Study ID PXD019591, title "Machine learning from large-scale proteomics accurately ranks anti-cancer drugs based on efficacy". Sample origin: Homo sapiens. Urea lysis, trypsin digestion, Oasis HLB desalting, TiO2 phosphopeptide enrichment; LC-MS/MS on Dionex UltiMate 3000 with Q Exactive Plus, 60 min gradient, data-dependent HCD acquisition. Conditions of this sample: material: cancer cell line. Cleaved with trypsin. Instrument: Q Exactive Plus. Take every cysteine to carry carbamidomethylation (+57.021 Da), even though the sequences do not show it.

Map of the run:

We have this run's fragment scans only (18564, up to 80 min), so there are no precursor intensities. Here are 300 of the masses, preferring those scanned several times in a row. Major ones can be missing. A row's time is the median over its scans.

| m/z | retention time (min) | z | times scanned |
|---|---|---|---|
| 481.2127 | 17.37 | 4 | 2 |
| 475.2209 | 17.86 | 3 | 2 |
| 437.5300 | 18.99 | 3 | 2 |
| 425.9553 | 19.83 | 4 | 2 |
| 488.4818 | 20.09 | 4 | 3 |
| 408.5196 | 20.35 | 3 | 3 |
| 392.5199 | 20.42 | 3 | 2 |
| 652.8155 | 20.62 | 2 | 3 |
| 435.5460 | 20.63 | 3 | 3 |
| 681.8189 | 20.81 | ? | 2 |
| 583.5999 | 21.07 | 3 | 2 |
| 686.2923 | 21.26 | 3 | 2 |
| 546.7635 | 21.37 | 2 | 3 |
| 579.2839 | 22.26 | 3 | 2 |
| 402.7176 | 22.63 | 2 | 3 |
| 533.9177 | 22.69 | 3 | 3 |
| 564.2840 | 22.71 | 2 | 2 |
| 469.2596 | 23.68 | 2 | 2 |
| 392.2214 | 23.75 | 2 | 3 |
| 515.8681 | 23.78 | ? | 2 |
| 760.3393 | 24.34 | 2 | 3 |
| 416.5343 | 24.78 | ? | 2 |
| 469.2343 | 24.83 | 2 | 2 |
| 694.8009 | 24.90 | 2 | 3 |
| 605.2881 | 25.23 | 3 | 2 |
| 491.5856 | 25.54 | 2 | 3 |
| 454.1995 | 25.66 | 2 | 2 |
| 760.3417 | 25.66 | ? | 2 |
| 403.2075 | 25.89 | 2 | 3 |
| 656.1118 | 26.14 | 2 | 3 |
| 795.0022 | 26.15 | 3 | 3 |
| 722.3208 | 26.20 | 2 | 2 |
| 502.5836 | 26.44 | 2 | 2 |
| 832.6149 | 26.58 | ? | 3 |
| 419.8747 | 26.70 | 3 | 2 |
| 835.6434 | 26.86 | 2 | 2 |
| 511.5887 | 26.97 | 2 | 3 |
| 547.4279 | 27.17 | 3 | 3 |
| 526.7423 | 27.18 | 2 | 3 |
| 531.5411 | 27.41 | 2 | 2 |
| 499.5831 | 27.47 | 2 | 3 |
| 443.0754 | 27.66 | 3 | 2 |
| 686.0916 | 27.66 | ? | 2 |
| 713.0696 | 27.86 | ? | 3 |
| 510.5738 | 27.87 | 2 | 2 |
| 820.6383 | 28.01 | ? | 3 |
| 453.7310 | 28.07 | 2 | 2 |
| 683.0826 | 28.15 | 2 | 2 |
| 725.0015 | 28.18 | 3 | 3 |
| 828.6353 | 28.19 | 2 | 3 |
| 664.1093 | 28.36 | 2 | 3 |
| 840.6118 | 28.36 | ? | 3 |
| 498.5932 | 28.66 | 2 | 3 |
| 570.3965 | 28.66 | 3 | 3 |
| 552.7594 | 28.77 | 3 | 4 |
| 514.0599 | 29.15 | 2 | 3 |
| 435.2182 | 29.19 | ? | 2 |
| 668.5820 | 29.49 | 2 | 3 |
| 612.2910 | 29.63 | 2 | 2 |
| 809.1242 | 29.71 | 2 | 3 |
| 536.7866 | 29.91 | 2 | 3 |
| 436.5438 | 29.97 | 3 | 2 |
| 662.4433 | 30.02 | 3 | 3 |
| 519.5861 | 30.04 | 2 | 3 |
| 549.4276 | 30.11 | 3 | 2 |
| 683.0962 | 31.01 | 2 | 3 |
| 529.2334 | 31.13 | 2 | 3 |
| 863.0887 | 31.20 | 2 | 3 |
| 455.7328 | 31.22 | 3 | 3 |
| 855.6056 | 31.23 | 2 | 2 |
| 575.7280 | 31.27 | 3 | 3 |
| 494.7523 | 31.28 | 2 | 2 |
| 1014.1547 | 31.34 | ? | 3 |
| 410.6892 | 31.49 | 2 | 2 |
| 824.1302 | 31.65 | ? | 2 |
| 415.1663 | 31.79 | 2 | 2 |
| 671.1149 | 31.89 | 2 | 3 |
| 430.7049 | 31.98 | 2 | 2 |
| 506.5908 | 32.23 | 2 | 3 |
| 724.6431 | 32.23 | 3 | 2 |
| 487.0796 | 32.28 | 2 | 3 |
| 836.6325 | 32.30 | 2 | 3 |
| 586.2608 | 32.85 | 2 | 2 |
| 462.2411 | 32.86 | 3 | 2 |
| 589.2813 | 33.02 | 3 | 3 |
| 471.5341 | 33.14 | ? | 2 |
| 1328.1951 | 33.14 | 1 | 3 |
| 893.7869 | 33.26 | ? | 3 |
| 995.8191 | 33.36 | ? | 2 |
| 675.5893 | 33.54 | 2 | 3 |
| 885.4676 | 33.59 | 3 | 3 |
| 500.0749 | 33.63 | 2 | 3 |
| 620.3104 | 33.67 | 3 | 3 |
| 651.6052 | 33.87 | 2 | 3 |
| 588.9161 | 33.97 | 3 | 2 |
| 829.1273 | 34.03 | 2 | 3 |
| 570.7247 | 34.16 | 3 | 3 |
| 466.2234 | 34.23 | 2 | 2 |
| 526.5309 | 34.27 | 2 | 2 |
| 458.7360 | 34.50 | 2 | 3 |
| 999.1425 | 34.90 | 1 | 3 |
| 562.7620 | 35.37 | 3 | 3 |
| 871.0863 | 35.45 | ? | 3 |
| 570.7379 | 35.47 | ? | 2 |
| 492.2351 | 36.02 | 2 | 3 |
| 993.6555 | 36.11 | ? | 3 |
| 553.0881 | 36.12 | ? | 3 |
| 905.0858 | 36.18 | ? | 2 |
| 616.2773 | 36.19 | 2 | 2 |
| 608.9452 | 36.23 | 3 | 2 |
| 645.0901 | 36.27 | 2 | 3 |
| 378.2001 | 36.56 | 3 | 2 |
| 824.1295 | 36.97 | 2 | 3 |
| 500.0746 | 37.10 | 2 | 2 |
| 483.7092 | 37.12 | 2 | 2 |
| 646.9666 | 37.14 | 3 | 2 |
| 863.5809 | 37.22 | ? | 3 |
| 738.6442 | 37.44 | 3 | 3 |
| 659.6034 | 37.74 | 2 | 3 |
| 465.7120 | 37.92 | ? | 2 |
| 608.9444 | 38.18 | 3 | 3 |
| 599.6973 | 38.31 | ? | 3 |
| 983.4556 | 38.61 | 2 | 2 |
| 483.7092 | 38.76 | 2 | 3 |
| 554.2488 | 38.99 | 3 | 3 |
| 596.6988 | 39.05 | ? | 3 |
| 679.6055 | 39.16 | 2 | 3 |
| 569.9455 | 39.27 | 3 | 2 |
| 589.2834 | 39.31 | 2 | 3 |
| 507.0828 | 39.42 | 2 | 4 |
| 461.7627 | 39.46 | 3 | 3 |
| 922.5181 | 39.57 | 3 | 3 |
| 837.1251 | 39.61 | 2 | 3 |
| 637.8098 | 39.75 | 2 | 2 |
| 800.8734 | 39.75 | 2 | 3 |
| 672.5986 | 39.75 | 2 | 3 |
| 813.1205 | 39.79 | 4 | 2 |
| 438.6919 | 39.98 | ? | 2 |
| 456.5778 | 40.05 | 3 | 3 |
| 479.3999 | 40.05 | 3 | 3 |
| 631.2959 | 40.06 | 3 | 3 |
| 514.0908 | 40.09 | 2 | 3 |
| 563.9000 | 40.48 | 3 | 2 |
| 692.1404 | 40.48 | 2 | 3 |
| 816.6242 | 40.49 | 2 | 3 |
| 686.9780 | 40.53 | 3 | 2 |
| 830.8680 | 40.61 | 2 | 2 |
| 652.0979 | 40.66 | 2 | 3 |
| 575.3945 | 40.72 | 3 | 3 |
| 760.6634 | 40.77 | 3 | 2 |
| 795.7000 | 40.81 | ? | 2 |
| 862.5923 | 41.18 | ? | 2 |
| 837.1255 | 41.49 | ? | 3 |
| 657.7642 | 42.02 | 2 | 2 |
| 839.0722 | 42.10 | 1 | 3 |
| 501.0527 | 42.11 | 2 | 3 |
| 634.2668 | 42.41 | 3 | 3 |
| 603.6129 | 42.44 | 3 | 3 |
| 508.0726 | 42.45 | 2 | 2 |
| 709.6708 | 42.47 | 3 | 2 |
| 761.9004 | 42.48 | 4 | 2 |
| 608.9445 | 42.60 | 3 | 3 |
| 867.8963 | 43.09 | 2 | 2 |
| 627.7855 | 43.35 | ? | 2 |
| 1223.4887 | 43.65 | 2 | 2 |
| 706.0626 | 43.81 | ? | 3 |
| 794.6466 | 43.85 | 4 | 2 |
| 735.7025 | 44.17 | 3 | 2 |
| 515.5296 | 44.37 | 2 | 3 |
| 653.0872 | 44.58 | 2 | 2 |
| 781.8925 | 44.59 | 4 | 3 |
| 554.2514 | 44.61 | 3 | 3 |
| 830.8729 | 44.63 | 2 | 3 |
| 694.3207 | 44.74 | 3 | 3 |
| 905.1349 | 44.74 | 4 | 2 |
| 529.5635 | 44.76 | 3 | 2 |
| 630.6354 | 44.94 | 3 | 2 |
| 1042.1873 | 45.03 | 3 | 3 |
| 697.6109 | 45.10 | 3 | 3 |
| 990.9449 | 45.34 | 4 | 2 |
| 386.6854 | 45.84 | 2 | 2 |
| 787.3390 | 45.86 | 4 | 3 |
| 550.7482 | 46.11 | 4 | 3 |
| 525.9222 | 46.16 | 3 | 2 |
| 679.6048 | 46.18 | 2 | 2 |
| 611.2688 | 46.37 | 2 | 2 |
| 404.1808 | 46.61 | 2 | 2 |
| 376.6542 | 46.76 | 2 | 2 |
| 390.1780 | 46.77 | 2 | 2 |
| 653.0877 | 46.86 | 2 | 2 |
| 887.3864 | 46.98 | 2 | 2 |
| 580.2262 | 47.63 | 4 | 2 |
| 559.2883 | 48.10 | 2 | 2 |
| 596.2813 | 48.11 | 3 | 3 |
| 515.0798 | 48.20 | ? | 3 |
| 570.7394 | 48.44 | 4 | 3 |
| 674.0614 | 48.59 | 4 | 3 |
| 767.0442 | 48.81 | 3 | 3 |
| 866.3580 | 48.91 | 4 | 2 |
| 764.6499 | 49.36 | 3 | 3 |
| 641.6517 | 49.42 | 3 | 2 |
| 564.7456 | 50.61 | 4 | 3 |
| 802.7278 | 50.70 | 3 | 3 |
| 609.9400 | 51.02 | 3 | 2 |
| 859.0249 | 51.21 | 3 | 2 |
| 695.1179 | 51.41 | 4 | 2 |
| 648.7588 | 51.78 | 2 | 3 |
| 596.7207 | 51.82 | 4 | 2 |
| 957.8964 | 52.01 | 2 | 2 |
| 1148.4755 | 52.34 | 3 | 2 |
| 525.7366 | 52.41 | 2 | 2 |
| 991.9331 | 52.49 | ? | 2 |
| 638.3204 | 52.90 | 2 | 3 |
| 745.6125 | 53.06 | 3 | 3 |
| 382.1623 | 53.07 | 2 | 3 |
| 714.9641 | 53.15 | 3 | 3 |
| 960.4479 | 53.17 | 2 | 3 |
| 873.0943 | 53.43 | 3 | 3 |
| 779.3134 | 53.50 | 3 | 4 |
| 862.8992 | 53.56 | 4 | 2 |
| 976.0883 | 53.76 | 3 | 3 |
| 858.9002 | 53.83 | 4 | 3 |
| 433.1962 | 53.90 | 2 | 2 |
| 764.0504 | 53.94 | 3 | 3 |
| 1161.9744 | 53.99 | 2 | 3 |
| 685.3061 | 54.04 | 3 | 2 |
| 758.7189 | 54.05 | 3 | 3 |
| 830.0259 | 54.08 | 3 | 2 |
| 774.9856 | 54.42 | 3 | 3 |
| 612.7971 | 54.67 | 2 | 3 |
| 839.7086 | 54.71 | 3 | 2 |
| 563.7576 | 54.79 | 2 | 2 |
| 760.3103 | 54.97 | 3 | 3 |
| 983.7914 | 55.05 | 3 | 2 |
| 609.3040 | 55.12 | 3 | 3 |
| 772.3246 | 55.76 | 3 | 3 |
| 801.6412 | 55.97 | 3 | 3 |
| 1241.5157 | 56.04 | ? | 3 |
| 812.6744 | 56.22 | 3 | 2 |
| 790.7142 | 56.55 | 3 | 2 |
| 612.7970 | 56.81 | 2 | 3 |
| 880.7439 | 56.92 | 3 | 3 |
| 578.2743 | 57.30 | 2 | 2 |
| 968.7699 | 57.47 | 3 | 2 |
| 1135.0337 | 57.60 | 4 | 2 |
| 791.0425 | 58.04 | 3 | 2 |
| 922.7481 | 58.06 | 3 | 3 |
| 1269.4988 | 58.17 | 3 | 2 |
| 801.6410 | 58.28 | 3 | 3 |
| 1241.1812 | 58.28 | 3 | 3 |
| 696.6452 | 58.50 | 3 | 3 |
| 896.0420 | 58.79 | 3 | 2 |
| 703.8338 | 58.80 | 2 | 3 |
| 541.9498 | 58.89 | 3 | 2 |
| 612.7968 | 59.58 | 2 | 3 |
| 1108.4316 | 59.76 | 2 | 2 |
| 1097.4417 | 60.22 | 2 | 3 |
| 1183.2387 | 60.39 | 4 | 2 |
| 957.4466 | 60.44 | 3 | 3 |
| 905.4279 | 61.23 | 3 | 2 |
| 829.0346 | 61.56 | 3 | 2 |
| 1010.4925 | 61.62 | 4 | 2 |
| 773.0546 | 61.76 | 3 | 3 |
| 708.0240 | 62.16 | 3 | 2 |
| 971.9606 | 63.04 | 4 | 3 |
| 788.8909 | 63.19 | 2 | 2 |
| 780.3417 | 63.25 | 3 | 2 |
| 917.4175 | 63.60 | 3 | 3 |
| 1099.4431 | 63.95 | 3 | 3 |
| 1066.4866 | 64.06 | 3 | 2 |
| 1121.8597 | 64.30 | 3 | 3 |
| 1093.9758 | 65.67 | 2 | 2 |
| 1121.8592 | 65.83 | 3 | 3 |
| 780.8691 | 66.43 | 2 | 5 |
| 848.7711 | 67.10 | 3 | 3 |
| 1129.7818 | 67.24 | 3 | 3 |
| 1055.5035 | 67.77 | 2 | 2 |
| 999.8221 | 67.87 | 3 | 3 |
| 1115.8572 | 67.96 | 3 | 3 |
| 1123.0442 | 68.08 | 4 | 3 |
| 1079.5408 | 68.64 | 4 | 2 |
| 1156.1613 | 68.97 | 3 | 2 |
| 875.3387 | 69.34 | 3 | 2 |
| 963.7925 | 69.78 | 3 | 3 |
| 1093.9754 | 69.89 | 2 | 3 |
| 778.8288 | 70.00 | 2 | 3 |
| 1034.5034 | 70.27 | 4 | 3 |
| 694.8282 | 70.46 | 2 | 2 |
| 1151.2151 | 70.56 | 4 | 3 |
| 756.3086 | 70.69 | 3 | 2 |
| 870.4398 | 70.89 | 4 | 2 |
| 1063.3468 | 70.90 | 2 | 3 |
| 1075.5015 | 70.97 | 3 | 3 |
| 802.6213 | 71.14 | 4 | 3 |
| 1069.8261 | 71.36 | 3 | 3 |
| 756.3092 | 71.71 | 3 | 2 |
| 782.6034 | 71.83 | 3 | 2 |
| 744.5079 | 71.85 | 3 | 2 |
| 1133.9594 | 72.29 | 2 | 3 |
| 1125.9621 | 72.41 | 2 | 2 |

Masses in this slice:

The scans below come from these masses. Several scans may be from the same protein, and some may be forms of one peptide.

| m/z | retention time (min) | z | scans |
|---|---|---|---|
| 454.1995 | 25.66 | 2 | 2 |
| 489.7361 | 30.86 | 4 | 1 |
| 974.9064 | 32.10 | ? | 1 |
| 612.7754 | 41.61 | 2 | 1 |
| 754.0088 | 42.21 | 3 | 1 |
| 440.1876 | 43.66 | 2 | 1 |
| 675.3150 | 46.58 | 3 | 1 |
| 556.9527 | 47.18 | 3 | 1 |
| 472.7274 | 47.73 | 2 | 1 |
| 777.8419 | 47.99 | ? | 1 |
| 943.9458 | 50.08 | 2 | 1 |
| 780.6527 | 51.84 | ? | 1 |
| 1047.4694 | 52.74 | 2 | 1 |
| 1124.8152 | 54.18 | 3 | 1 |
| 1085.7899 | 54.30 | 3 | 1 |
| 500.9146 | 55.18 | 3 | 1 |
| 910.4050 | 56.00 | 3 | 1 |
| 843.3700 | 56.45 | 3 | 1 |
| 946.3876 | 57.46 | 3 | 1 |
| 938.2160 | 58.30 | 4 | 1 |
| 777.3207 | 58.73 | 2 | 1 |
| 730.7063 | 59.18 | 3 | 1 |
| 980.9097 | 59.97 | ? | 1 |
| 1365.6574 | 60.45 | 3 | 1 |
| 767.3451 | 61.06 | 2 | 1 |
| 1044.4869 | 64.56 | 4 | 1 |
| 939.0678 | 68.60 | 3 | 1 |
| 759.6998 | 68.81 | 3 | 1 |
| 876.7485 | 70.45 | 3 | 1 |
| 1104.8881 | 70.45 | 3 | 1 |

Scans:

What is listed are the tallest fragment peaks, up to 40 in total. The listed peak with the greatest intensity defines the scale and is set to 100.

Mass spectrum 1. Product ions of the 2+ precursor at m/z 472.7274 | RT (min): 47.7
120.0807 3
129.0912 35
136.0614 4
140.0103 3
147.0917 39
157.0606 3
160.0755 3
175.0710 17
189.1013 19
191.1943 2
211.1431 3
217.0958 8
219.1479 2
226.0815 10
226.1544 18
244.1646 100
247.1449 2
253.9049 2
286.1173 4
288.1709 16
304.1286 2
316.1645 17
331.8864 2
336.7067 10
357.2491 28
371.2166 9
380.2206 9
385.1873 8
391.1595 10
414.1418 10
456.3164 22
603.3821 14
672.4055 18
Peak annotations: 244.1646 y_2 +PK, 357.2491 y_3 +L, 456.3164 y_4 +V, 603.3821 y_5 +F, 175.0710 b_2 +SS, 226.1544 y_2-18, 672.4055 y_6-98, 336.7067 y_6-98^2, 380.2206 y_7-98^2, 157.0606 b_2-18, 391.1595 b_4-98, 211.1431 internal LP, 219.1479 internal FV-28, 247.1449 internal FV, 414.1418 internal S(ph)FV, 120.0807 Imm-F
Top candidate: SSS(ph)FVLPK
Est. probability: 0.99
Source protein: Ras and Rab interactor 2 (RIN2, Q8WYP3)

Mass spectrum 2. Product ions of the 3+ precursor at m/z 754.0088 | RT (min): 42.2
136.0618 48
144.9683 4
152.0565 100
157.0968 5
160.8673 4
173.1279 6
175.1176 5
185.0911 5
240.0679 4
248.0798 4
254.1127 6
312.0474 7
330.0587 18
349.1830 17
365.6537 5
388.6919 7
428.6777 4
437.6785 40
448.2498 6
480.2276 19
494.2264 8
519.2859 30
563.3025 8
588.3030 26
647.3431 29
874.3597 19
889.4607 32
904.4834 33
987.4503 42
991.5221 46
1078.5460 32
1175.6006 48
Peak annotations: 175.1176 y_1 +R, 349.1830 y_3 +SS, 448.2498 y_4 +V, 519.2859 y_5 +A, 647.3431 y_6 +Q, 904.4834 y_9 +GSL, 991.5221 y_10 +S, 1078.5460 y_11 +S, 1175.6006 y_12 +P, 588.3030 y_12^2, 563.3025 b_5-98, 365.6537 b_6-98^2, 874.3597 b_8-98, 437.6785 b_8-98^2, 987.4503 b_9-98, 494.2264 b_9-98^2, 157.0968 internal PS-28, 185.0911 internal PS
Top candidate: HRSS(ph)IS(ph)GSLPSSGSLQAVSSR
Est. probability: 0.40
Next best: HRS(ph)SIS(ph)GSLPSSGSLQAVSSR (0.40); HRSS(ph)ISGS(ph)LPSSGSLQAVSSR (0.05); HRS(ph)SISGS(ph)LPSSGSLQAVSSR (0.05)
The site of the modification is ambiguous.
Source protein: Rab11 family-interacting protein 5 (RAB11FIP5, Q9BXF6)

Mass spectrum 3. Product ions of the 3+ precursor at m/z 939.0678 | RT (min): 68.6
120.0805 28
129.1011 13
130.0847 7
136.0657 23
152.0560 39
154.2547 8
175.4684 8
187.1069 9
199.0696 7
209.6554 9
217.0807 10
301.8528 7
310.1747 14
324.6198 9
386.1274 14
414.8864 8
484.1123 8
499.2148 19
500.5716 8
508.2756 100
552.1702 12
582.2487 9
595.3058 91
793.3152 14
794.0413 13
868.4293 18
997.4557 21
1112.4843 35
Peak annotations: 310.1747 y_2 +YK, 508.2756 y_4 +PT, 595.3058 y_5 +S, 868.4293 y_7 +CI, 997.4557 y_8 +E, 1112.4843 y_9 +D, 484.1123 b_4, 129.1011 y_1-18, 130.0847 y_1-17, 386.1274 b_4-98, 499.2148 b_5-98, 793.3152 b_7-18, 199.0696 internal SE-18, 217.0807 internal SE, 552.1702 internal FDEC, 120.0805 Imm-F
Top candidate: SNS(ph)DITISELDVDSFDECISPTYK
Est. probability: 0.45
Next best: S(ph)NSDITISELDVDSFDECISPTYK (0.35)
The site of the modification is ambiguous.
Source protein: Signal-induced proliferation-associated 1-like protein 1 (SIPA1L1, O43166), if the peptide is right

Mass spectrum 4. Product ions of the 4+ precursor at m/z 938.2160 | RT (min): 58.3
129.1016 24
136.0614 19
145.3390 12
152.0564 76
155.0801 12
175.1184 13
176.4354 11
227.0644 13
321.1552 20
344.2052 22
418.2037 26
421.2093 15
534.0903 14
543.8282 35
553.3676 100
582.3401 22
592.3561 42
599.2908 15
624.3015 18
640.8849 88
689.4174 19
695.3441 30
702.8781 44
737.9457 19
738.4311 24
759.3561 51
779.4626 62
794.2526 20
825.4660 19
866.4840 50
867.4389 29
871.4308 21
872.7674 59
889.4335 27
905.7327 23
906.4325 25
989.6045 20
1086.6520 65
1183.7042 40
Peak annotations: 553.3676 y_5, 779.4626 y_7 +PE, 989.6045 y_9 +PL, 1086.6520 y_10 +P, 543.8282 y_10^2, 1183.7042 y_11 +P, 592.3561 y_11^2, 640.8849 y_12^2 +P, 689.4174 y_13^2 +P, 737.9457 y_14^2 +P, 624.3015 b_11^2, 695.3441 b_13^2 +AA, 129.1016 y_1-18, 155.0801 internal PG, 421.2093 internal PEPP
Top candidate: KPSKYPLCSADAAVSTT(ph)PPGS(ph)PPPPPPLPEPPVLK
Est. probability: 0.40
Next best: KPSKYPLCSADAAVS(ph)TT(ph)PPGSPPPPPPLPEPPVLK (0.10); KPSKYPLCSADAAVS(ph)TTPPGS(ph)PPPPPPLPEPPVLK (0.10); KPSKYPLCSADAAVST(ph)TPPGS(ph)PPPPPPLPEPPVLK (0.10)
The site of the modification is ambiguous.
Source protein: Death-inducer obliterator 1 (DIDO1, Q9BTC0), if the peptide is right

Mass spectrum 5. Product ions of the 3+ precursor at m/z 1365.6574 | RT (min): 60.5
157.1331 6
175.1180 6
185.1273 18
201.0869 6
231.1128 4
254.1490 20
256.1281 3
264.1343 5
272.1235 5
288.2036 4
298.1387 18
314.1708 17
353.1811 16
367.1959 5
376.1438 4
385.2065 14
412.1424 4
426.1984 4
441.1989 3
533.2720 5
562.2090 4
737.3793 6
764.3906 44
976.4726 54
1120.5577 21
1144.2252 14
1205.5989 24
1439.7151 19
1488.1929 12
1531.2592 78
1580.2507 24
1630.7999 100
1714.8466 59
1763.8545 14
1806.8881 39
Peak annotations: 175.1180 y_1 +R, 288.2036 y_2 +L, 764.3906 y_6, 976.4726 y_8 +PD, 1763.8545 y_33^2, 185.1273 b_2 +LA, 314.1708 b_3 +E, 385.2065 b_4 +A, 737.3793 b_8, 1120.5577 y_21-98^2, 1439.7151 y_27-98^2, 1630.7999 y_31-98^2, 1714.8466 y_33-98^2, 1806.8881 y_35-98^2, 367.1959 b_4-18, 157.1331 a_2, 201.0869 internal AE, 256.1281 internal APS, 272.1235 internal AEA, 298.1387 internal EAP, 353.1811 internal APSP, 441.1989 internal PVED
Top candidate: LAEAPSPAPTPSPTPVEDLGPQTSTSPGRLS(ph)PDFAEELR
Est. probability: 0.45
Next best: LAEAPSPAPTPSPTPVEDLGPQTSTS(ph)PGRLSPDFAEELR (0.25); LAEAPSPAPTPSPTPVEDLGPQTS(ph)TSPGRLSPDFAEELR (0.05)
The site of the modification is ambiguous.
Source protein: a variant or close relative of Protein scribble homolog (SCRIB, Q14160), if the peptide is right

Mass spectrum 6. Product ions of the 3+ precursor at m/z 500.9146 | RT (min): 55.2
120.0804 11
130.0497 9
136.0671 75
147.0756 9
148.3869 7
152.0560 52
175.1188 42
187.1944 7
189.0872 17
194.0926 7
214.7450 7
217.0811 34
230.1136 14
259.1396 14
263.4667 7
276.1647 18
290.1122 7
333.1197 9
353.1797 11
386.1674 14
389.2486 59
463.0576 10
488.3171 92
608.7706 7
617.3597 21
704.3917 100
Peak annotations: 175.1188 y_1 +R, 276.1647 y_2 +T, 389.2486 y_3 +L, 488.3171 y_4 +V, 617.3597 y_5 +E, 704.3917 y_6 +S, 230.1136 b_2 +TQ, 259.1396 y_2-17, 386.1674 b_4-98, 189.0872 internal SE-28, 217.0811 internal SE
Top candidate: TQS(ph)SLTVSEVLTR
Est. probability: 0.60
Next best: TQSS(ph)LTVSEVLTR (0.35)
The site of the modification is ambiguous.
Source protein: Leucine zipper protein 1 (LUZP1, Q86V48)

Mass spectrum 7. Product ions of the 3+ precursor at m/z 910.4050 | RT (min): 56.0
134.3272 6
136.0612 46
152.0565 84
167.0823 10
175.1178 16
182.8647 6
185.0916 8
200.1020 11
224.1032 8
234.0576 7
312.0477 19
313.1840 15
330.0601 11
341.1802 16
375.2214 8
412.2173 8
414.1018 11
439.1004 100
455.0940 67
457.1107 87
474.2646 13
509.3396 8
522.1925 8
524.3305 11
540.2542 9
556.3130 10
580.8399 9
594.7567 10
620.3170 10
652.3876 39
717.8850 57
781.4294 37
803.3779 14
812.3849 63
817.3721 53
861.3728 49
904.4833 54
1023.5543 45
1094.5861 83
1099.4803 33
Peak annotations: 175.1178 y_1 +R, 524.3305 y_4 +HVL, 652.3876 y_6 +GA, 781.4294 y_7 +E, 1023.5543 y_9 +LE, 1094.5861 y_10 +A, 717.8850 y_14^2, 904.4833 y_17^2 +LEM, 861.3728 b_16-98^2, 341.1802 internal PSGV, 412.2173 internal PSGVA
Top candidate: RQES(ph)SSS(ph)LEMPSGVALEEGAHVLR
Est. probability: 0.15
Next best: RQES(ph)S(ph)SSLEMPSGVALEEGAHVLR (0.15); RQESSS(ph)S(ph)LEMPSGVALEEGAHVLR (0.15); RQES(ph)SS(ph)SLEMPSGVALEEGAHVLR (0.15)
The site of the modification is ambiguous.
Source protein: Trafficking protein particle complex subunit 10 (TRAPPC10, P48553), if the peptide is right

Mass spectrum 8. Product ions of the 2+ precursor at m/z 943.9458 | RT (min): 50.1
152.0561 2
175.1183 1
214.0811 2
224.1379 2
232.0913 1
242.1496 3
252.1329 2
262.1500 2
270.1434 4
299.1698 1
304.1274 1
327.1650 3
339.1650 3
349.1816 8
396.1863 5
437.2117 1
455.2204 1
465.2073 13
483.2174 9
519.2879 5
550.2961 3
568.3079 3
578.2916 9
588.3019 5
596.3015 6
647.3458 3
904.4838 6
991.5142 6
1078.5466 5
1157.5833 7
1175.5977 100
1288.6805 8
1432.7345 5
Peak annotations: 175.1183 y_1 +R, 262.1500 y_2 +S, 349.1816 y_3 +S, 519.2879 y_5 +AV, 647.3458 y_6 +Q, 904.4838 y_9 +GSL, 991.5142 y_10 +S, 1078.5466 y_11 +S, 1175.5977 y_12 +P, 588.3019 y_12^2, 1288.6805 y_13 +L, 1432.7345 y_15 +GS, 1157.5833 y_12-18, 270.1434 b_3-98, 214.0811 internal SGS-18, 232.0913 internal SGS, 242.1496 internal LQ, 299.1698 internal QAV
Top candidate: SS(ph)ISGSLPSSGSLQAVSSR
Est. probability: 0.35
Next best: S(ph)SISGSLPSSGSLQAVSSR (0.35); SSIS(ph)GSLPSSGSLQAVSSR (0.25)
The site of the modification is ambiguous.
Source protein: Rab11 family-interacting protein 5 (RAB11FIP5, Q9BXF6)

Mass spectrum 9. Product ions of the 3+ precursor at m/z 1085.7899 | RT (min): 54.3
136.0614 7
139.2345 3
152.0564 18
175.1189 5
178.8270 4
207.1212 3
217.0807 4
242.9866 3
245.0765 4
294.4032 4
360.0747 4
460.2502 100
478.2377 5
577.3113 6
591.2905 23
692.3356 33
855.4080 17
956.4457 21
Peak annotations: 175.1189 y_1 +R, 460.2502 y_4 +PST, 591.2905 y_5 +M, 692.3356 y_6 +T, 855.4080 y_7 +Y, 956.4457 y_8 +T, 478.2377 b_5-98, 577.3113 b_6-98, 217.0807 internal SE, 245.0765 internal DE
Top candidate: THAVS(ph)VSETDDYAEIIDEEDTYTMPSTR
Est. probability: 0.35
Next best: T(ph)HAVSVSETDDYAEIIDEEDTYTMPSTR (0.35); THAVSVS(ph)ETDDYAEIIDEEDTYTMPSTR (0.10); THAVSVSET(ph)DDYAEIIDEEDTYTMPSTR (0.05)
The site of the modification is ambiguous.
Source protein: Focal adhesion kinase 1 (PTK2, Q05397)

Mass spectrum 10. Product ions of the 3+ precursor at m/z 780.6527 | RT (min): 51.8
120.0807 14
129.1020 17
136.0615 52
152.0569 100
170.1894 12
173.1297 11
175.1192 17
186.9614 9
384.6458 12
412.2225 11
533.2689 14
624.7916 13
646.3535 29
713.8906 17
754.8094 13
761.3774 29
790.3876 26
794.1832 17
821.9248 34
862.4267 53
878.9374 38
Peak annotations: 175.1192 y_1 +R, 533.2689 y_4 +QET, 646.3535 y_5 +I, 761.3774 y_6 +D, 862.4267 y_7 +T, 173.1297 a_2, 120.0807 Imm-F
Top candidate: SLHGEFS(ph)ASDS(ph)SLTDIQETR
Est. probability: 0.10
Next best: SLHGEFS(ph)AS(ph)DSSLTDIQETR (0.10); S(ph)LHGEFSASDS(ph)SLTDIQETR (0.10); SLHGEFSAS(ph)DS(ph)SLTDIQETR (0.10)
The site of the modification is ambiguous.
Source protein: Signal-induced proliferation-associated 1-like protein 1 (SIPA1L1, O43166), if the peptide is right

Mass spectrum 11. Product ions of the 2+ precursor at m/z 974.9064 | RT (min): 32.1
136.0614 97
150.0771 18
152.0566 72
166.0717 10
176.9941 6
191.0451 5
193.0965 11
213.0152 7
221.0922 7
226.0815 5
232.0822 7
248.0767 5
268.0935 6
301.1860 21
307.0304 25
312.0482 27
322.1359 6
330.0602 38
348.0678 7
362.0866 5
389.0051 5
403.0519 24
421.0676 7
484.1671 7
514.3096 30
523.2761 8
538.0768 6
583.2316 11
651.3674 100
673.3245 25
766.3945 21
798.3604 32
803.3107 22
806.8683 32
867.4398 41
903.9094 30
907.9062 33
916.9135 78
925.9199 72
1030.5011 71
Peak annotations: 301.1860 y_3 +PGK, 514.3096 y_5 +GR, 651.3674 y_6 +H, 766.3945 y_7 +D, 867.4398 y_8 +T, 1030.5011 y_9 +Y, 673.3245 y_12^2 +SEV, 221.0922 b_2 +GY, 322.1359 b_3 +T, 193.0965 a_2, 925.9199 precursor-98^2
Top candidate: GYTS(ph)DSEVYTDHGRPGK
Est. probability: 0.90
Source protein: Golgi-specific brefeldin A-resistance guanine nucleotide exchange factor 1 (GBF1, Q92538)

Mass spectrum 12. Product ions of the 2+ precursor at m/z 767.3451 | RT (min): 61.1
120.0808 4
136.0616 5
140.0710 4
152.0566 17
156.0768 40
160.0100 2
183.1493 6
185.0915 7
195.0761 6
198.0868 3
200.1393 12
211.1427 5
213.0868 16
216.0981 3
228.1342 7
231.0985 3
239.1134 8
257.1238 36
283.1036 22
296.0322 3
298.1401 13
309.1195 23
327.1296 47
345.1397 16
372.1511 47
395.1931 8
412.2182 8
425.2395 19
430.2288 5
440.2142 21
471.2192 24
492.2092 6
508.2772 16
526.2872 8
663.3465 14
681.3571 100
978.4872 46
Peak annotations: 156.0768 y_1 +H, 257.1238 y_2 +T, 372.1511 y_3 +D, 471.2192 y_4 +V, 681.3571 y_6 +PL, 231.0985 b_2 +ET, 345.1397 b_3 +N, 239.1134 y_2-18, 663.3465 y_6-18, 978.4872 y_9-98, 213.0868 b_2-18, 327.1296 b_3-18, 440.2142 b_4-18, 183.1493 internal LP-28, 198.0868 internal TN-18, 200.1393 internal NL-28, 211.1427 internal LP, 216.0981 internal TN, 228.1342 internal NL, 425.2395 internal PLVD, 526.2872 internal PLVDT
Top candidate: ETNLDS(ph)LPLVDTH
Est. probability: 0.99
Source protein: Vimentin (VIM, P08670)

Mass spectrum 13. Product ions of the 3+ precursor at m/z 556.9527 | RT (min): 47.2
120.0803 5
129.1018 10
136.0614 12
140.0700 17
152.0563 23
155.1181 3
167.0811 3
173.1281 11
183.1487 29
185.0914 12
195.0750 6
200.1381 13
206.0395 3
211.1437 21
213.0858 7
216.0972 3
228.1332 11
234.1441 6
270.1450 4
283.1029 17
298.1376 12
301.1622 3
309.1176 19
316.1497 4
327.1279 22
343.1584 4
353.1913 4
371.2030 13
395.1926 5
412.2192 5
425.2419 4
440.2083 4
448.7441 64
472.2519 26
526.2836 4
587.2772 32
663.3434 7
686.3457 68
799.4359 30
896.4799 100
Peak annotations: 234.1441 y_2 +SK, 371.2030 y_3 +H, 472.2519 y_4 +T, 587.2772 y_5 +D, 686.3457 y_6 +V, 799.4359 y_7 +L, 896.4799 y_8 +P, 448.7441 y_8^2, 129.1018 y_1-18, 353.1913 y_3-18, 213.0858 b_2-18, 327.1279 b_3-18, 440.2083 b_4-18, 183.1487 internal LP-28, 200.1381 internal NL-28, 211.1437 internal LP, 216.0972 internal TN, 228.1332 internal NL, 298.1376 internal LDS-18, 316.1497 internal LDS, 343.1584 internal NLD, 425.2419 internal PLVD, 526.2836 internal PLVDT, 663.3434 internal PLVDTH
Top candidate: ETNLDSLPLVDTHSK
Est. probability: 0.99
Source protein: Vimentin (VIM, P08670)

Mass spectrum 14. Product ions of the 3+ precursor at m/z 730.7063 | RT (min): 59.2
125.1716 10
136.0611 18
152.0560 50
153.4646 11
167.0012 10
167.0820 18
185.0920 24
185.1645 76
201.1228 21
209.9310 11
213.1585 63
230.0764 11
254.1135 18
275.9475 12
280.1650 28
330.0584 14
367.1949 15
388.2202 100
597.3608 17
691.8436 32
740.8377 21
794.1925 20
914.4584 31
Peak annotations: 388.2202 y_4, 740.8377 y_14^2, 213.1585 b_2 +VL, 597.3608 b_6, 914.4584 y_9-98, 691.8436 y_14-98^2, 185.1645 a_2, 167.0820 internal SP-18, 185.0920 internal SP, 201.1228 internal LS
Top candidate: VLLSPSIPSVGQDQTLS(ph)PGSK
Est. probability: 0.80
Next best: VLLSPSIPSVGQDQT(ph)LSPGSK (0.10)
The site of the modification is ambiguous.
Source protein: Apoptosis-stimulating of p53 protein 2 (TP53BP2, Q13625)

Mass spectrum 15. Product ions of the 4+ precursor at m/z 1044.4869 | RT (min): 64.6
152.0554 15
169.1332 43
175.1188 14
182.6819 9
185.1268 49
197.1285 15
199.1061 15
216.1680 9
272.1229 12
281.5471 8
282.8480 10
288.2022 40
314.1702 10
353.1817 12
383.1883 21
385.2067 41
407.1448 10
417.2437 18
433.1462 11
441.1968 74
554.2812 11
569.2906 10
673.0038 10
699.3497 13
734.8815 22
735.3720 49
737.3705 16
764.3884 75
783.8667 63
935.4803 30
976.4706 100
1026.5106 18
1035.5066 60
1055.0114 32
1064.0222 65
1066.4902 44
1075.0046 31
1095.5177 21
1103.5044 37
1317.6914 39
Peak annotations: 175.1188 y_1 +R, 288.2022 y_2 +L, 417.2437 y_3 +E, 764.3884 y_6 +FAE, 976.4706 y_8 +PD, 783.8667 y_13^2, 185.1268 b_2 +LA, 314.1702 b_3 +E, 385.2067 b_4 +A, 569.2906 b_6 +PS, 935.4803 b_10, 734.8815 y_13-98^2, 1035.5066 y_19-98^2, 1064.0222 y_20-98^2, 169.1332 internal PV-28, 197.1285 internal PV, 199.1061 internal PT, 272.1229 internal AEA, 353.1817 internal APSP, 383.1883 internal DLGP, 441.1968 internal PVED, 554.2812 internal PVEDL
Top candidate: LAEAPSPAPTPS(ph)PTPVEDLGPQTSTSPGRLS(ph)PDFAEELR
Est. probability: 0.55
Next best: LAEAPSPAPTPSPT(ph)PVEDLGPQTSTSPGRLS(ph)PDFAEELR (0.30)
The site of the modification is ambiguous.
Source protein: a variant or close relative of Protein scribble homolog (SCRIB, Q14160)

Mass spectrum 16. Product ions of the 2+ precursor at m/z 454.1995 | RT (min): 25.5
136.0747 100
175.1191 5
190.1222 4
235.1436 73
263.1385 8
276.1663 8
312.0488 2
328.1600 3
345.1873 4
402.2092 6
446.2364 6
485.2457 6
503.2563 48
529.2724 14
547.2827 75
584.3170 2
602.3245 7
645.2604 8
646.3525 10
Peak annotations: 175.1191 y_1 +R, 276.1663 y_2 +T, 645.2604 y_5 +TTS(ph), 263.1385 b_2 +YV, 345.1873 y_3-98, 446.2364 y_4-98, 547.2827 y_5-98, 646.3525 y_6-98, 235.1436 a_2, 136.0747 Imm-Y
Top candidate: YVTTS(ph)TR
Est. probability: 0.80
Next best: YVTT(ph)STR (0.10)
The site of the modification is ambiguous.
Source protein: Vimentin (VIM, P08670)

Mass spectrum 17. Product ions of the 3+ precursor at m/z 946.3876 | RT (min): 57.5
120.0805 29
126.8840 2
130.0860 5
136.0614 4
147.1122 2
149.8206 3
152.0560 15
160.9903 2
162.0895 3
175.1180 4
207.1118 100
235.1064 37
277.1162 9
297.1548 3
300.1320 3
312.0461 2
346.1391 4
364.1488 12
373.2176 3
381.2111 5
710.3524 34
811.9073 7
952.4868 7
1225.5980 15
Peak annotations: 147.1122 y_1 +K, 381.2111 y_3 +SF, 710.3524 y_6 +PTM, 952.4868 y_8 +NK, 1225.5980 y_10 +CL, 235.1064 b_2 +SF, 364.1488 b_3 +E, 130.0860 y_1-17, 811.9073 y_14-98^2, 346.1391 b_3-18, 207.1118 a_2, 277.1162 internal FE, 120.0805 Imm-F
Top candidate: SFESFEDDCS(ph)QSLCLNKPTMSFK
Est. probability: 0.55
Next best: SFESFEDDCSQS(ph)LCLNKPTMSFK (0.25); SFES(ph)FEDDCSQSLCLNKPTMSFK (0.10)
The site of the modification is ambiguous.
Source protein: Protein C-ets-2 (ETS2, P15036)

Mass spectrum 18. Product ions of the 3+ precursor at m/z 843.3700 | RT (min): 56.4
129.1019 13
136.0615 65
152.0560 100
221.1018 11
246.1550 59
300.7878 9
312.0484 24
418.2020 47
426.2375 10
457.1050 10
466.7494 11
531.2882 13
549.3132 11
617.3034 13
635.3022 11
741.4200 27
Peak annotations: 246.1550 y_2 +AR, 418.2020 y_4 +GD, 531.2882 y_5 +L, 741.4200 y_7 +PL, 635.3022 y_12-98^2, 221.1018 b_4-18^2
Top candidate: ASYHFSPEELDENTS(ph)PLLGDAR
Est. probability: 0.30
Next best: ASYHFS(ph)PEELDENTSPLLGDAR (0.20)
The site of the modification is ambiguous.
Source protein: Transforming acidic coiled-coil-containing protein 1 (TACC1, O75410), if the peptide is right

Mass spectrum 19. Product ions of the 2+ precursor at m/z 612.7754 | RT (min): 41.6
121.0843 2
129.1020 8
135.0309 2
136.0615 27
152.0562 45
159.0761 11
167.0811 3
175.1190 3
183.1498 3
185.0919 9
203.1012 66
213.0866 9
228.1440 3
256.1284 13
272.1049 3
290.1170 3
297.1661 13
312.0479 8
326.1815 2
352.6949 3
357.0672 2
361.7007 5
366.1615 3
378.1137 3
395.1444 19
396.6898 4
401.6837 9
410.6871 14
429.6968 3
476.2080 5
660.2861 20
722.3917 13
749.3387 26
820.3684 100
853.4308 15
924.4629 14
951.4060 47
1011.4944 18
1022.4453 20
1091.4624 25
Peak annotations: 203.1012 y_2 +SP, 228.1440 b_2 +AR, 395.1444 b_3 +S(ph), 749.3387 b_7, 820.3684 b_8 +A, 410.6871 b_8^2, 951.4060 b_9 +M, 1022.4453 b_10 +A, 185.0919 y_2-18, 256.1284 y_3-18, 297.1661 b_3-98, 378.1137 b_3-17, 660.2861 b_6-18, 326.1815 b_7-98^2, 366.1615 b_7-18^2, 722.3917 b_8-98, 361.7007 b_8-98^2, 401.6837 b_8-18^2, 853.4308 b_9-98, 924.4629 b_10-98, 1011.4944 b_11-98, 1091.4624 b_11-18, 159.0761 internal AS, 272.1049 internal MAS-18, 290.1170 internal MAS
Top candidate: ARS(ph)PSVAAMASP
Est. probability: 0.98
Source protein: Isoform 2 of 3-mercaptopyruvate sulfurtransferase (MPST, P25325-2)

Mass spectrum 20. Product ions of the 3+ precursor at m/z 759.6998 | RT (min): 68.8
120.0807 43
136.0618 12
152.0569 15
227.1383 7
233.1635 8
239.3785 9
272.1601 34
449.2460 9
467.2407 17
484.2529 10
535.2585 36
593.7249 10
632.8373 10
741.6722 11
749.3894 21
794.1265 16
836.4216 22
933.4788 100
Peak annotations: 535.2585 y_4, 749.3894 y_6 +TL, 836.4216 y_7 +S, 933.4788 y_8 +P, 467.2407 y_8^2, 272.1601 b_3 +SAL, 120.0807 Imm-F
Top candidate: SALVTSSSS(ph)LPSFPSTLSWSR
Est. probability: 0.30
Next best: SALVTSSSSLPS(ph)FPSTLSWSR (0.15); SALVTS(ph)SSSLPSFPSTLSWSR (0.15); SALVTSS(ph)SSLPSFPSTLSWSR (0.10)
The site of the modification is ambiguous.
Source protein: ARF GTPase-activating protein GIT2 (GIT2, Q14161), if the peptide is right

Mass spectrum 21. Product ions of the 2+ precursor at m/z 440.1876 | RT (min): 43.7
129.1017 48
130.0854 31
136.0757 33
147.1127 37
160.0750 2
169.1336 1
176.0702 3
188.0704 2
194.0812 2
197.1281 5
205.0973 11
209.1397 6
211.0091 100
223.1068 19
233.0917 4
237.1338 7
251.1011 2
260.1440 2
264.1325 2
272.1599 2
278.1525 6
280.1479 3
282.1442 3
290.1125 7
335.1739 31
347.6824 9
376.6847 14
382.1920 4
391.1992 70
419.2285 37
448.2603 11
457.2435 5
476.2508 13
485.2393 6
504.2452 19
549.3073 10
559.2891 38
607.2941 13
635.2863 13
Peak annotations: 147.1127 y_1 +K, 278.1525 y_2 +M, 335.1739 y_3 +G, 448.2603 y_4 +L, 549.3073 y_5 +T, 129.1017 y_1-18, 130.0854 y_1-17, 260.1440 y_2-18, 347.6824 y_6-18^2, 233.0917 b_2-98, 504.2452 b_5-98, 635.2863 b_6-98, 391.1992 precursor-98^2, 272.1599 internal TLG, 136.0757 Imm-Y
Top candidate: S(ph)YTLGMK
Est. probability: 0.95
Source protein: Signal-induced proliferation-associated 1-like protein 1 (SIPA1L1, O43166)

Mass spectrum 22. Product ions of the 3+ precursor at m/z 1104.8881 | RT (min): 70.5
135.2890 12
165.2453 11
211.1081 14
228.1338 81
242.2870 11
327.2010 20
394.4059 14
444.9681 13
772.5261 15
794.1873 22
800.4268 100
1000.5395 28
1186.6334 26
Peak annotations: 800.4268 y_7, 1000.5395 y_9 +SL, 1186.6334 y_11 +SV, 228.1338 b_2 +VQ, 327.2010 b_3 +V, 211.1081 b_2-17
Top candidate: VQVLDTNDLRPLFS(ph)PTSYSVSLPENTAIR
Est. probability: 0.40
Next best: VQVLDTNDLRPLFSPTS(ph)YSVSLPENTAIR (0.05); VQVLDT(ph)NDLRPLFSPTSYSVSLPENTAIR (0.05); VQVLDTNDLRPLFSPT(ph)SYSVSLPENTAIR (0.05)
The site of the modification is ambiguous.
Source protein: Protocadherin Fat 1 (FAT1, Q14517), if the peptide is right

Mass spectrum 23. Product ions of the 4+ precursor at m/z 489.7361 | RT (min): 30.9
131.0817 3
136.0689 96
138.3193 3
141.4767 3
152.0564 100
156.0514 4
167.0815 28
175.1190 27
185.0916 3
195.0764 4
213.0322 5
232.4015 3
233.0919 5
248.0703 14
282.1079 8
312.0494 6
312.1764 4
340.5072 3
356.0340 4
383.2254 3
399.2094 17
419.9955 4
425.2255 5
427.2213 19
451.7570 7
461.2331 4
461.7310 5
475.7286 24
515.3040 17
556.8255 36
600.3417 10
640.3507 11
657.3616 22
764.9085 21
Peak annotations: 175.1190 y_1 +R, 515.3040 y_4 +PSR, 383.2254 y_6^2 +HI, 451.7570 y_7^2 +H, 556.8255 y_9^2 +PI, 600.3417 y_10^2 +S, 657.3616 y_11^2 +N, 764.9085 y_13^2 +SQ, 233.0919 b_2-98
Top candidate: YS(ph)PSQNSPIHHIPSRR
Est. probability: 0.98
Source protein: Bcl-2-associated transcription factor 1 (BCLAF1, Q9NYF8)

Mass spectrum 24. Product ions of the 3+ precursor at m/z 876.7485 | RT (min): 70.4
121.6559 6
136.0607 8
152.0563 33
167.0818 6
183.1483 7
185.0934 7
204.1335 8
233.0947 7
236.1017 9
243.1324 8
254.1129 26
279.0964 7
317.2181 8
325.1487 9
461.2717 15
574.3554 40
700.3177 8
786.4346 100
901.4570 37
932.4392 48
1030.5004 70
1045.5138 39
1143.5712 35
Peak annotations: 204.1335 y_2 +GK, 317.2181 y_3 +L, 461.2717 y_5 +GS, 574.3554 y_6 +L, 786.4346 y_8 +PD, 901.4570 y_9 +D, 1030.5004 y_10 +E, 1143.5712 y_11 +I, 279.0964 b_2 +YD, 932.4392 b_9-98, 1045.5138 b_10-98, 167.0818 internal PS-18, 185.0934 internal PS, 243.1324 internal LE
Top candidate: YDLES(ph)ASAILPSSAIEDPDLGSLGK
Est. probability: 0.45
Next best: YDLESAS(ph)AILPSSAIEDPDLGSLGK (0.40)
The site of the modification is ambiguous.
Source protein: Rab11 family-interacting protein 5 (RAB11FIP5, Q9BXF6)

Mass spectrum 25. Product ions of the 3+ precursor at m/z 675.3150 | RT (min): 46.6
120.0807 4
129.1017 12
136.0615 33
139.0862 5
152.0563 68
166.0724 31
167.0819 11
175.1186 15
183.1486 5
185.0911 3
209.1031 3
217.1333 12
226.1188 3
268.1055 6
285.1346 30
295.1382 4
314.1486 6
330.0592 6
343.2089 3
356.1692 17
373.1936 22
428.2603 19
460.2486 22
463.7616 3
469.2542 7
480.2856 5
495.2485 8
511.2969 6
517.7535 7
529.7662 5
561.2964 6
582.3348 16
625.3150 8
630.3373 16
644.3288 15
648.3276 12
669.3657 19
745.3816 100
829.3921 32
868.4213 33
Peak annotations: 175.1186 y_1 +R, 460.2486 y_4 +PTS, 561.2964 y_5 +T, 648.3276 y_6 +S, 745.3816 y_7 +P, 373.1936 y_7^2, 495.2485 y_9^2 +PF, 285.1346 b_2 +FH, 356.1692 b_3 +A, 469.2542 b_4 +L, 868.4213 b_8, 529.7662 y_10-98^2, 517.7535 b_10-98^2, 167.0819 internal SP-18, 185.0911 internal SP, 209.1031 internal HA, 226.1188 internal PQ, 120.0807 Imm-F
Top candidate: FHALSSPQS(ph)PFPSTPTSR
Est. probability: 0.95
Source protein: Signal-induced proliferation-associated 1-like protein 1 (SIPA1L1, O43166)

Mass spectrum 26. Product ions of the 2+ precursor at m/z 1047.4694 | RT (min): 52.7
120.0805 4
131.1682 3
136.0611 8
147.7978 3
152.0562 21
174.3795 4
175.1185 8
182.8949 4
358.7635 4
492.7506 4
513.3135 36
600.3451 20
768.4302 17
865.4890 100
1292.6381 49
Peak annotations: 175.1185 y_1 +R, 513.3135 y_4 +PLQ, 600.3451 y_5 +S, 768.4302 y_7 +PA, 865.4890 y_8 +P, 1292.6381 y_12-98
Top candidate: NSTGGTSVGWDS(ph)PPASPLQR
Est. probability: 0.90
Source protein: Alpha-1-syntrophin (SNTA1, Q13424)

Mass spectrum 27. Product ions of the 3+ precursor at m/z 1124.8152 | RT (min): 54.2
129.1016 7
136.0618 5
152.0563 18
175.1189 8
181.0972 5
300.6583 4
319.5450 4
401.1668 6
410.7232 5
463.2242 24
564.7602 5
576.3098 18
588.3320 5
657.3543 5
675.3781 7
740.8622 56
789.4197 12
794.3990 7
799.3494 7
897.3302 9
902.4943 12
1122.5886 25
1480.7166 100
Peak annotations: 175.1189 y_1 +R, 463.2242 y_4 +SNS, 576.3098 y_5 +L, 675.3781 y_6 +V, 789.4197 y_7 +N, 902.4943 y_8 +L, 1122.5886 y_10 +GY, 1480.7166 y_13 +PTC, 740.8622 y_13^2, 129.1016 b_2^2 +KK, 657.3543 b_6, 897.3302 b_15^2, 401.1668 internal PSTD
Top candidate: KKPSTDEQTS(ph)S(ph)AEEDVPTCGYLNVLSNSR
Est. probability: 0.25
Next best: KKPSTDEQT(ph)SS(ph)AEEDVPTCGYLNVLSNSR (0.15); KKPSTDEQT(ph)S(ph)SAEEDVPTCGYLNVLSNSR (0.15); KKPS(ph)TDEQTSS(ph)AEEDVPTCGYLNVLSNSR (0.05)
The site of the modification is ambiguous.
Source protein: Actin filament-associated protein 1 (AFAP1, Q8N556), if the peptide is right

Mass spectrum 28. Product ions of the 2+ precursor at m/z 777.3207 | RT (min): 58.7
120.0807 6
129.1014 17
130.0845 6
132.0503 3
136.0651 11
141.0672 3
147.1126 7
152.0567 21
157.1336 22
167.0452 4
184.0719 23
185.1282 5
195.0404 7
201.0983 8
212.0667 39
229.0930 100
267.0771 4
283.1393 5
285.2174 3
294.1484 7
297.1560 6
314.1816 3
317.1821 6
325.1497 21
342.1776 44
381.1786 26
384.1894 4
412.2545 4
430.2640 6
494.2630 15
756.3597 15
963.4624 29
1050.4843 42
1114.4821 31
Peak annotations: 147.1126 y_1 +K, 294.1484 y_2 +M(ox), 381.1786 y_3 +S, 494.2630 y_4 +L, 756.3597 y_6 +FD, 229.0930 b_2 +NN, 342.1776 b_3 +L, 129.1014 y_1-18, 130.0845 y_1-17, 317.1821 y_3-64, 430.2640 y_4-64, 1114.4821 y_10-98, 212.0667 b_2-17, 325.1497 b_3-17, 201.0983 a_2, 314.1816 a_3, 120.0807 Imm-F
Top candidate: NNLSAS(ph)MFDLSM(ox)K
Est. probability: 0.75
Next best: NNLS(ph)ASMFDLSM(ox)K (0.25)
The site of the modification is ambiguous.
Source protein: Rab11 family-interacting protein 5 (RAB11FIP5, Q9BXF6)

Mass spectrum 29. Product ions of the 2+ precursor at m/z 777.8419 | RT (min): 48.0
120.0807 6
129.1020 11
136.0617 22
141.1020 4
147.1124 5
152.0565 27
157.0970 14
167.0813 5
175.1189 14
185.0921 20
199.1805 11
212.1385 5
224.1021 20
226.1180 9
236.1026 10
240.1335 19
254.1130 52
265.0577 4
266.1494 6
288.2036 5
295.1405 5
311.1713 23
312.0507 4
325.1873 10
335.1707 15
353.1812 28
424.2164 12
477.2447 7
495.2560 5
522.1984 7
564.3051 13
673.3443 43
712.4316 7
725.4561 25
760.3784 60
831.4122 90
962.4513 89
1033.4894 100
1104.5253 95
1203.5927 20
Peak annotations: 175.1189 y_1 +R, 673.3443 y_5, 760.3784 y_6 +S, 831.4122 y_7 +A, 962.4513 y_8 +M, 1033.4894 y_9 +A, 1104.5253 y_10 +A, 1203.5927 y_11 +V, 265.0577 b_2 +S(ph)P, 522.1984 b_5 +SVA, 167.0813 b_2-98, 254.1130 b_3-98, 353.1812 b_4-98, 424.2164 b_5-98, 495.2560 b_6-98, 157.0970 internal PS-28, 185.0921 internal PS, 226.1180 internal PQ
Top candidate: S(ph)PSVAAMASPQLCR
Est. probability: 0.70
Next best: SPS(ph)VAAMASPQLCR (0.25)
The site of the modification is ambiguous.
Source protein: Isoform 2 of 3-mercaptopyruvate sulfurtransferase (MPST, P25325-2)

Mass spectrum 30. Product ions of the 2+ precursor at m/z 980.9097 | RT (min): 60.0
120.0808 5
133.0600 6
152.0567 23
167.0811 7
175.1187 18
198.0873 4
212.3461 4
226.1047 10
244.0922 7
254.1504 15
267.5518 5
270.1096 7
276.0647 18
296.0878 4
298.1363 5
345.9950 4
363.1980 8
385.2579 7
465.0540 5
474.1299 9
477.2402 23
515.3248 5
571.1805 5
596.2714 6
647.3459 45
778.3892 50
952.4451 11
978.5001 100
Peak annotations: 175.1187 y_1 +R, 363.1980 y_3 +TS, 477.2402 y_4 +N, 647.3459 y_6 +GL, 778.3892 y_7 +M, 978.5001 y_9 +SI, 276.0647 b_2 +DC, 474.1299 b_4-98, 571.1805 b_5-98
Top candidate: DCES(ph)PNSISIMGLNTSR
Est. probability: 0.90
Next best: DCESPNS(ph)ISIMGLNTSR (0.10)
The site of the modification is ambiguous.
Source protein: Melanoma-associated antigen E1 (MAGEE1, Q9HCI5)

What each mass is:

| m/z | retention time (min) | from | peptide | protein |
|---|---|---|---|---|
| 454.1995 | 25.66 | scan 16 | YVTTS(ph)TR (site uncertain) | VIM |
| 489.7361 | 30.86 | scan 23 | YS(ph)PSQNSPIHHIPSRR | BCLAF1 |
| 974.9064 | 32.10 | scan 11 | GYTS(ph)DSEVYTDHGRPGK | GBF1 |
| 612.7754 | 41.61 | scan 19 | ARS(ph)PSVAAMASP | MPST |
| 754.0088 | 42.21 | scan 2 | HRSS(ph)IS(ph)GSLPSSGSLQAVSSR (site uncertain) | RAB11FIP5 |
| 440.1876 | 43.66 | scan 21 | S(ph)YTLGMK | SIPA1L1 |
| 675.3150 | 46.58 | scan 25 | FHALSSPQS(ph)PFPSTPTSR | SIPA1L1 |
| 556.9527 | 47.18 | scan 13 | ETNLDSLPLVDTHSK | VIM |
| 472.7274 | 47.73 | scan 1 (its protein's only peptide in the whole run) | SSS(ph)FVLPK | RIN2 (rests on one peptide) |
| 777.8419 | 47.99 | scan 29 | S(ph)PSVAAMASPQLCR (site uncertain) | MPST |
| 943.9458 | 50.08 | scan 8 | SS(ph)ISGSLPSSGSLQAVSSR (site uncertain) | RAB11FIP5 |
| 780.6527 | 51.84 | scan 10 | SLHGEFS(ph)ASDS(ph)SLTDIQETR (only a guess) | SIPA1L1, if the peptide is right |
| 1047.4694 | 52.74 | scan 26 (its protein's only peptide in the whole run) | NSTGGTSVGWDS(ph)PPASPLQR | SNTA1 (rests on one peptide) |
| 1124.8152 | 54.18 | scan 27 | KKPSTDEQTS(ph)S(ph)AEEDVPTCGYLNVLSNSR (only a guess) | AFAP1, if the peptide is right |
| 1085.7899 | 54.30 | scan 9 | THAVS(ph)VSETDDYAEIIDEEDTYTMPSTR (site uncertain) | PTK2 |
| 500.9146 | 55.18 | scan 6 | TQS(ph)SLTVSEVLTR (site uncertain) | LUZP1 |
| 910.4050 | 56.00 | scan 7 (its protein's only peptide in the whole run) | RQES(ph)SSS(ph)LEMPSGVALEEGAHVLR (only a guess) | TRAPPC10, if the peptide is right (rests on one peptide) |
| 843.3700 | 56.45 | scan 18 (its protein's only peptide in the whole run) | ASYHFSPEELDENTS(ph)PLLGDAR (only a guess) | TACC1, if the peptide is right (rests on one peptide) |
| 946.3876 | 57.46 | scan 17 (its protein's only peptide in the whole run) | SFESFEDDCS(ph)QSLCLNKPTMSFK (site uncertain) | ETS2 (rests on one peptide) |
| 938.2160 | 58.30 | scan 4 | KPSKYPLCSADAAVSTT(ph)PPGS(ph)PPPPPPLPEPPVLK (only a guess) | DIDO1, if the peptide is right |
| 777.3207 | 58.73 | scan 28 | NNLSAS(ph)MFDLSM(ox)K (site uncertain) | RAB11FIP5 |
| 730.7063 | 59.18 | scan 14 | VLLSPSIPSVGQDQTLS(ph)PGSK (site uncertain) | TP53BP2 |
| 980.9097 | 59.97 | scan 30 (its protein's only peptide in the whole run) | DCES(ph)PNSISIMGLNTSR (site uncertain) | MAGEE1 (rests on one peptide) |
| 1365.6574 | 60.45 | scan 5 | LAEAPSPAPTPSPTPVEDLGPQTSTSPGRLS(ph)PDFAEELR (only a guess) | a variant or close relative of SCRIB, if the peptide is right |
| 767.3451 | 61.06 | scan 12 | ETNLDS(ph)LPLVDTH | VIM |
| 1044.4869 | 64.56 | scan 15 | LAEAPSPAPTPS(ph)PTPVEDLGPQTSTSPGRLS(ph)PDFAEELR (site uncertain) | a variant or close relative of SCRIB |
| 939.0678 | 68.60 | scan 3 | SNS(ph)DITISELDVDSFDECISPTYK (only a guess) | SIPA1L1, if the peptide is right |
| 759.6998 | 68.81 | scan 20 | SALVTSSSS(ph)LPSFPSTLSWSR (only a guess) | GIT2, if the peptide is right |
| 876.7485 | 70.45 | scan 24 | YDLES(ph)ASAILPSSAIEDPDLGSLGK (site uncertain) | RAB11FIP5 |
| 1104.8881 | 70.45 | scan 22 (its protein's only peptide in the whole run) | VQVLDTNDLRPLFS(ph)PTSYSVSLPENTAIR (only a guess) | FAT1, if the peptide is right (rests on one peptide) |

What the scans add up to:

- Scans 2, 8, 24 and 28: 4 peptides of Rab11 family-interacting protein 5 (RAB11FIP5, Q9BXF6). These scans cover residues 171-183, 203-227 and 354-374 of its 653 residues.
- Scans 12, 13 and 16: 3 peptides of Vimentin (VIM, P08670). These scans cover residues 30-36 and 425-439 of its 466 residues.
- Scans 19 and 29: 2 peptides of Isoform 2 of 3-mercaptopyruvate sulfurtransferase (MPST, P25325-2). These scans cover residues 13-28 of its 317 residues.
- Scans 21 and 25: 2 peptides of Signal-induced proliferation-associated 1-like protein 1 (SIPA1L1, O43166). These scans cover residues 1560-1577 and 1632-1638 of its 1804 residues. Scans 3 and 10 may belong here too.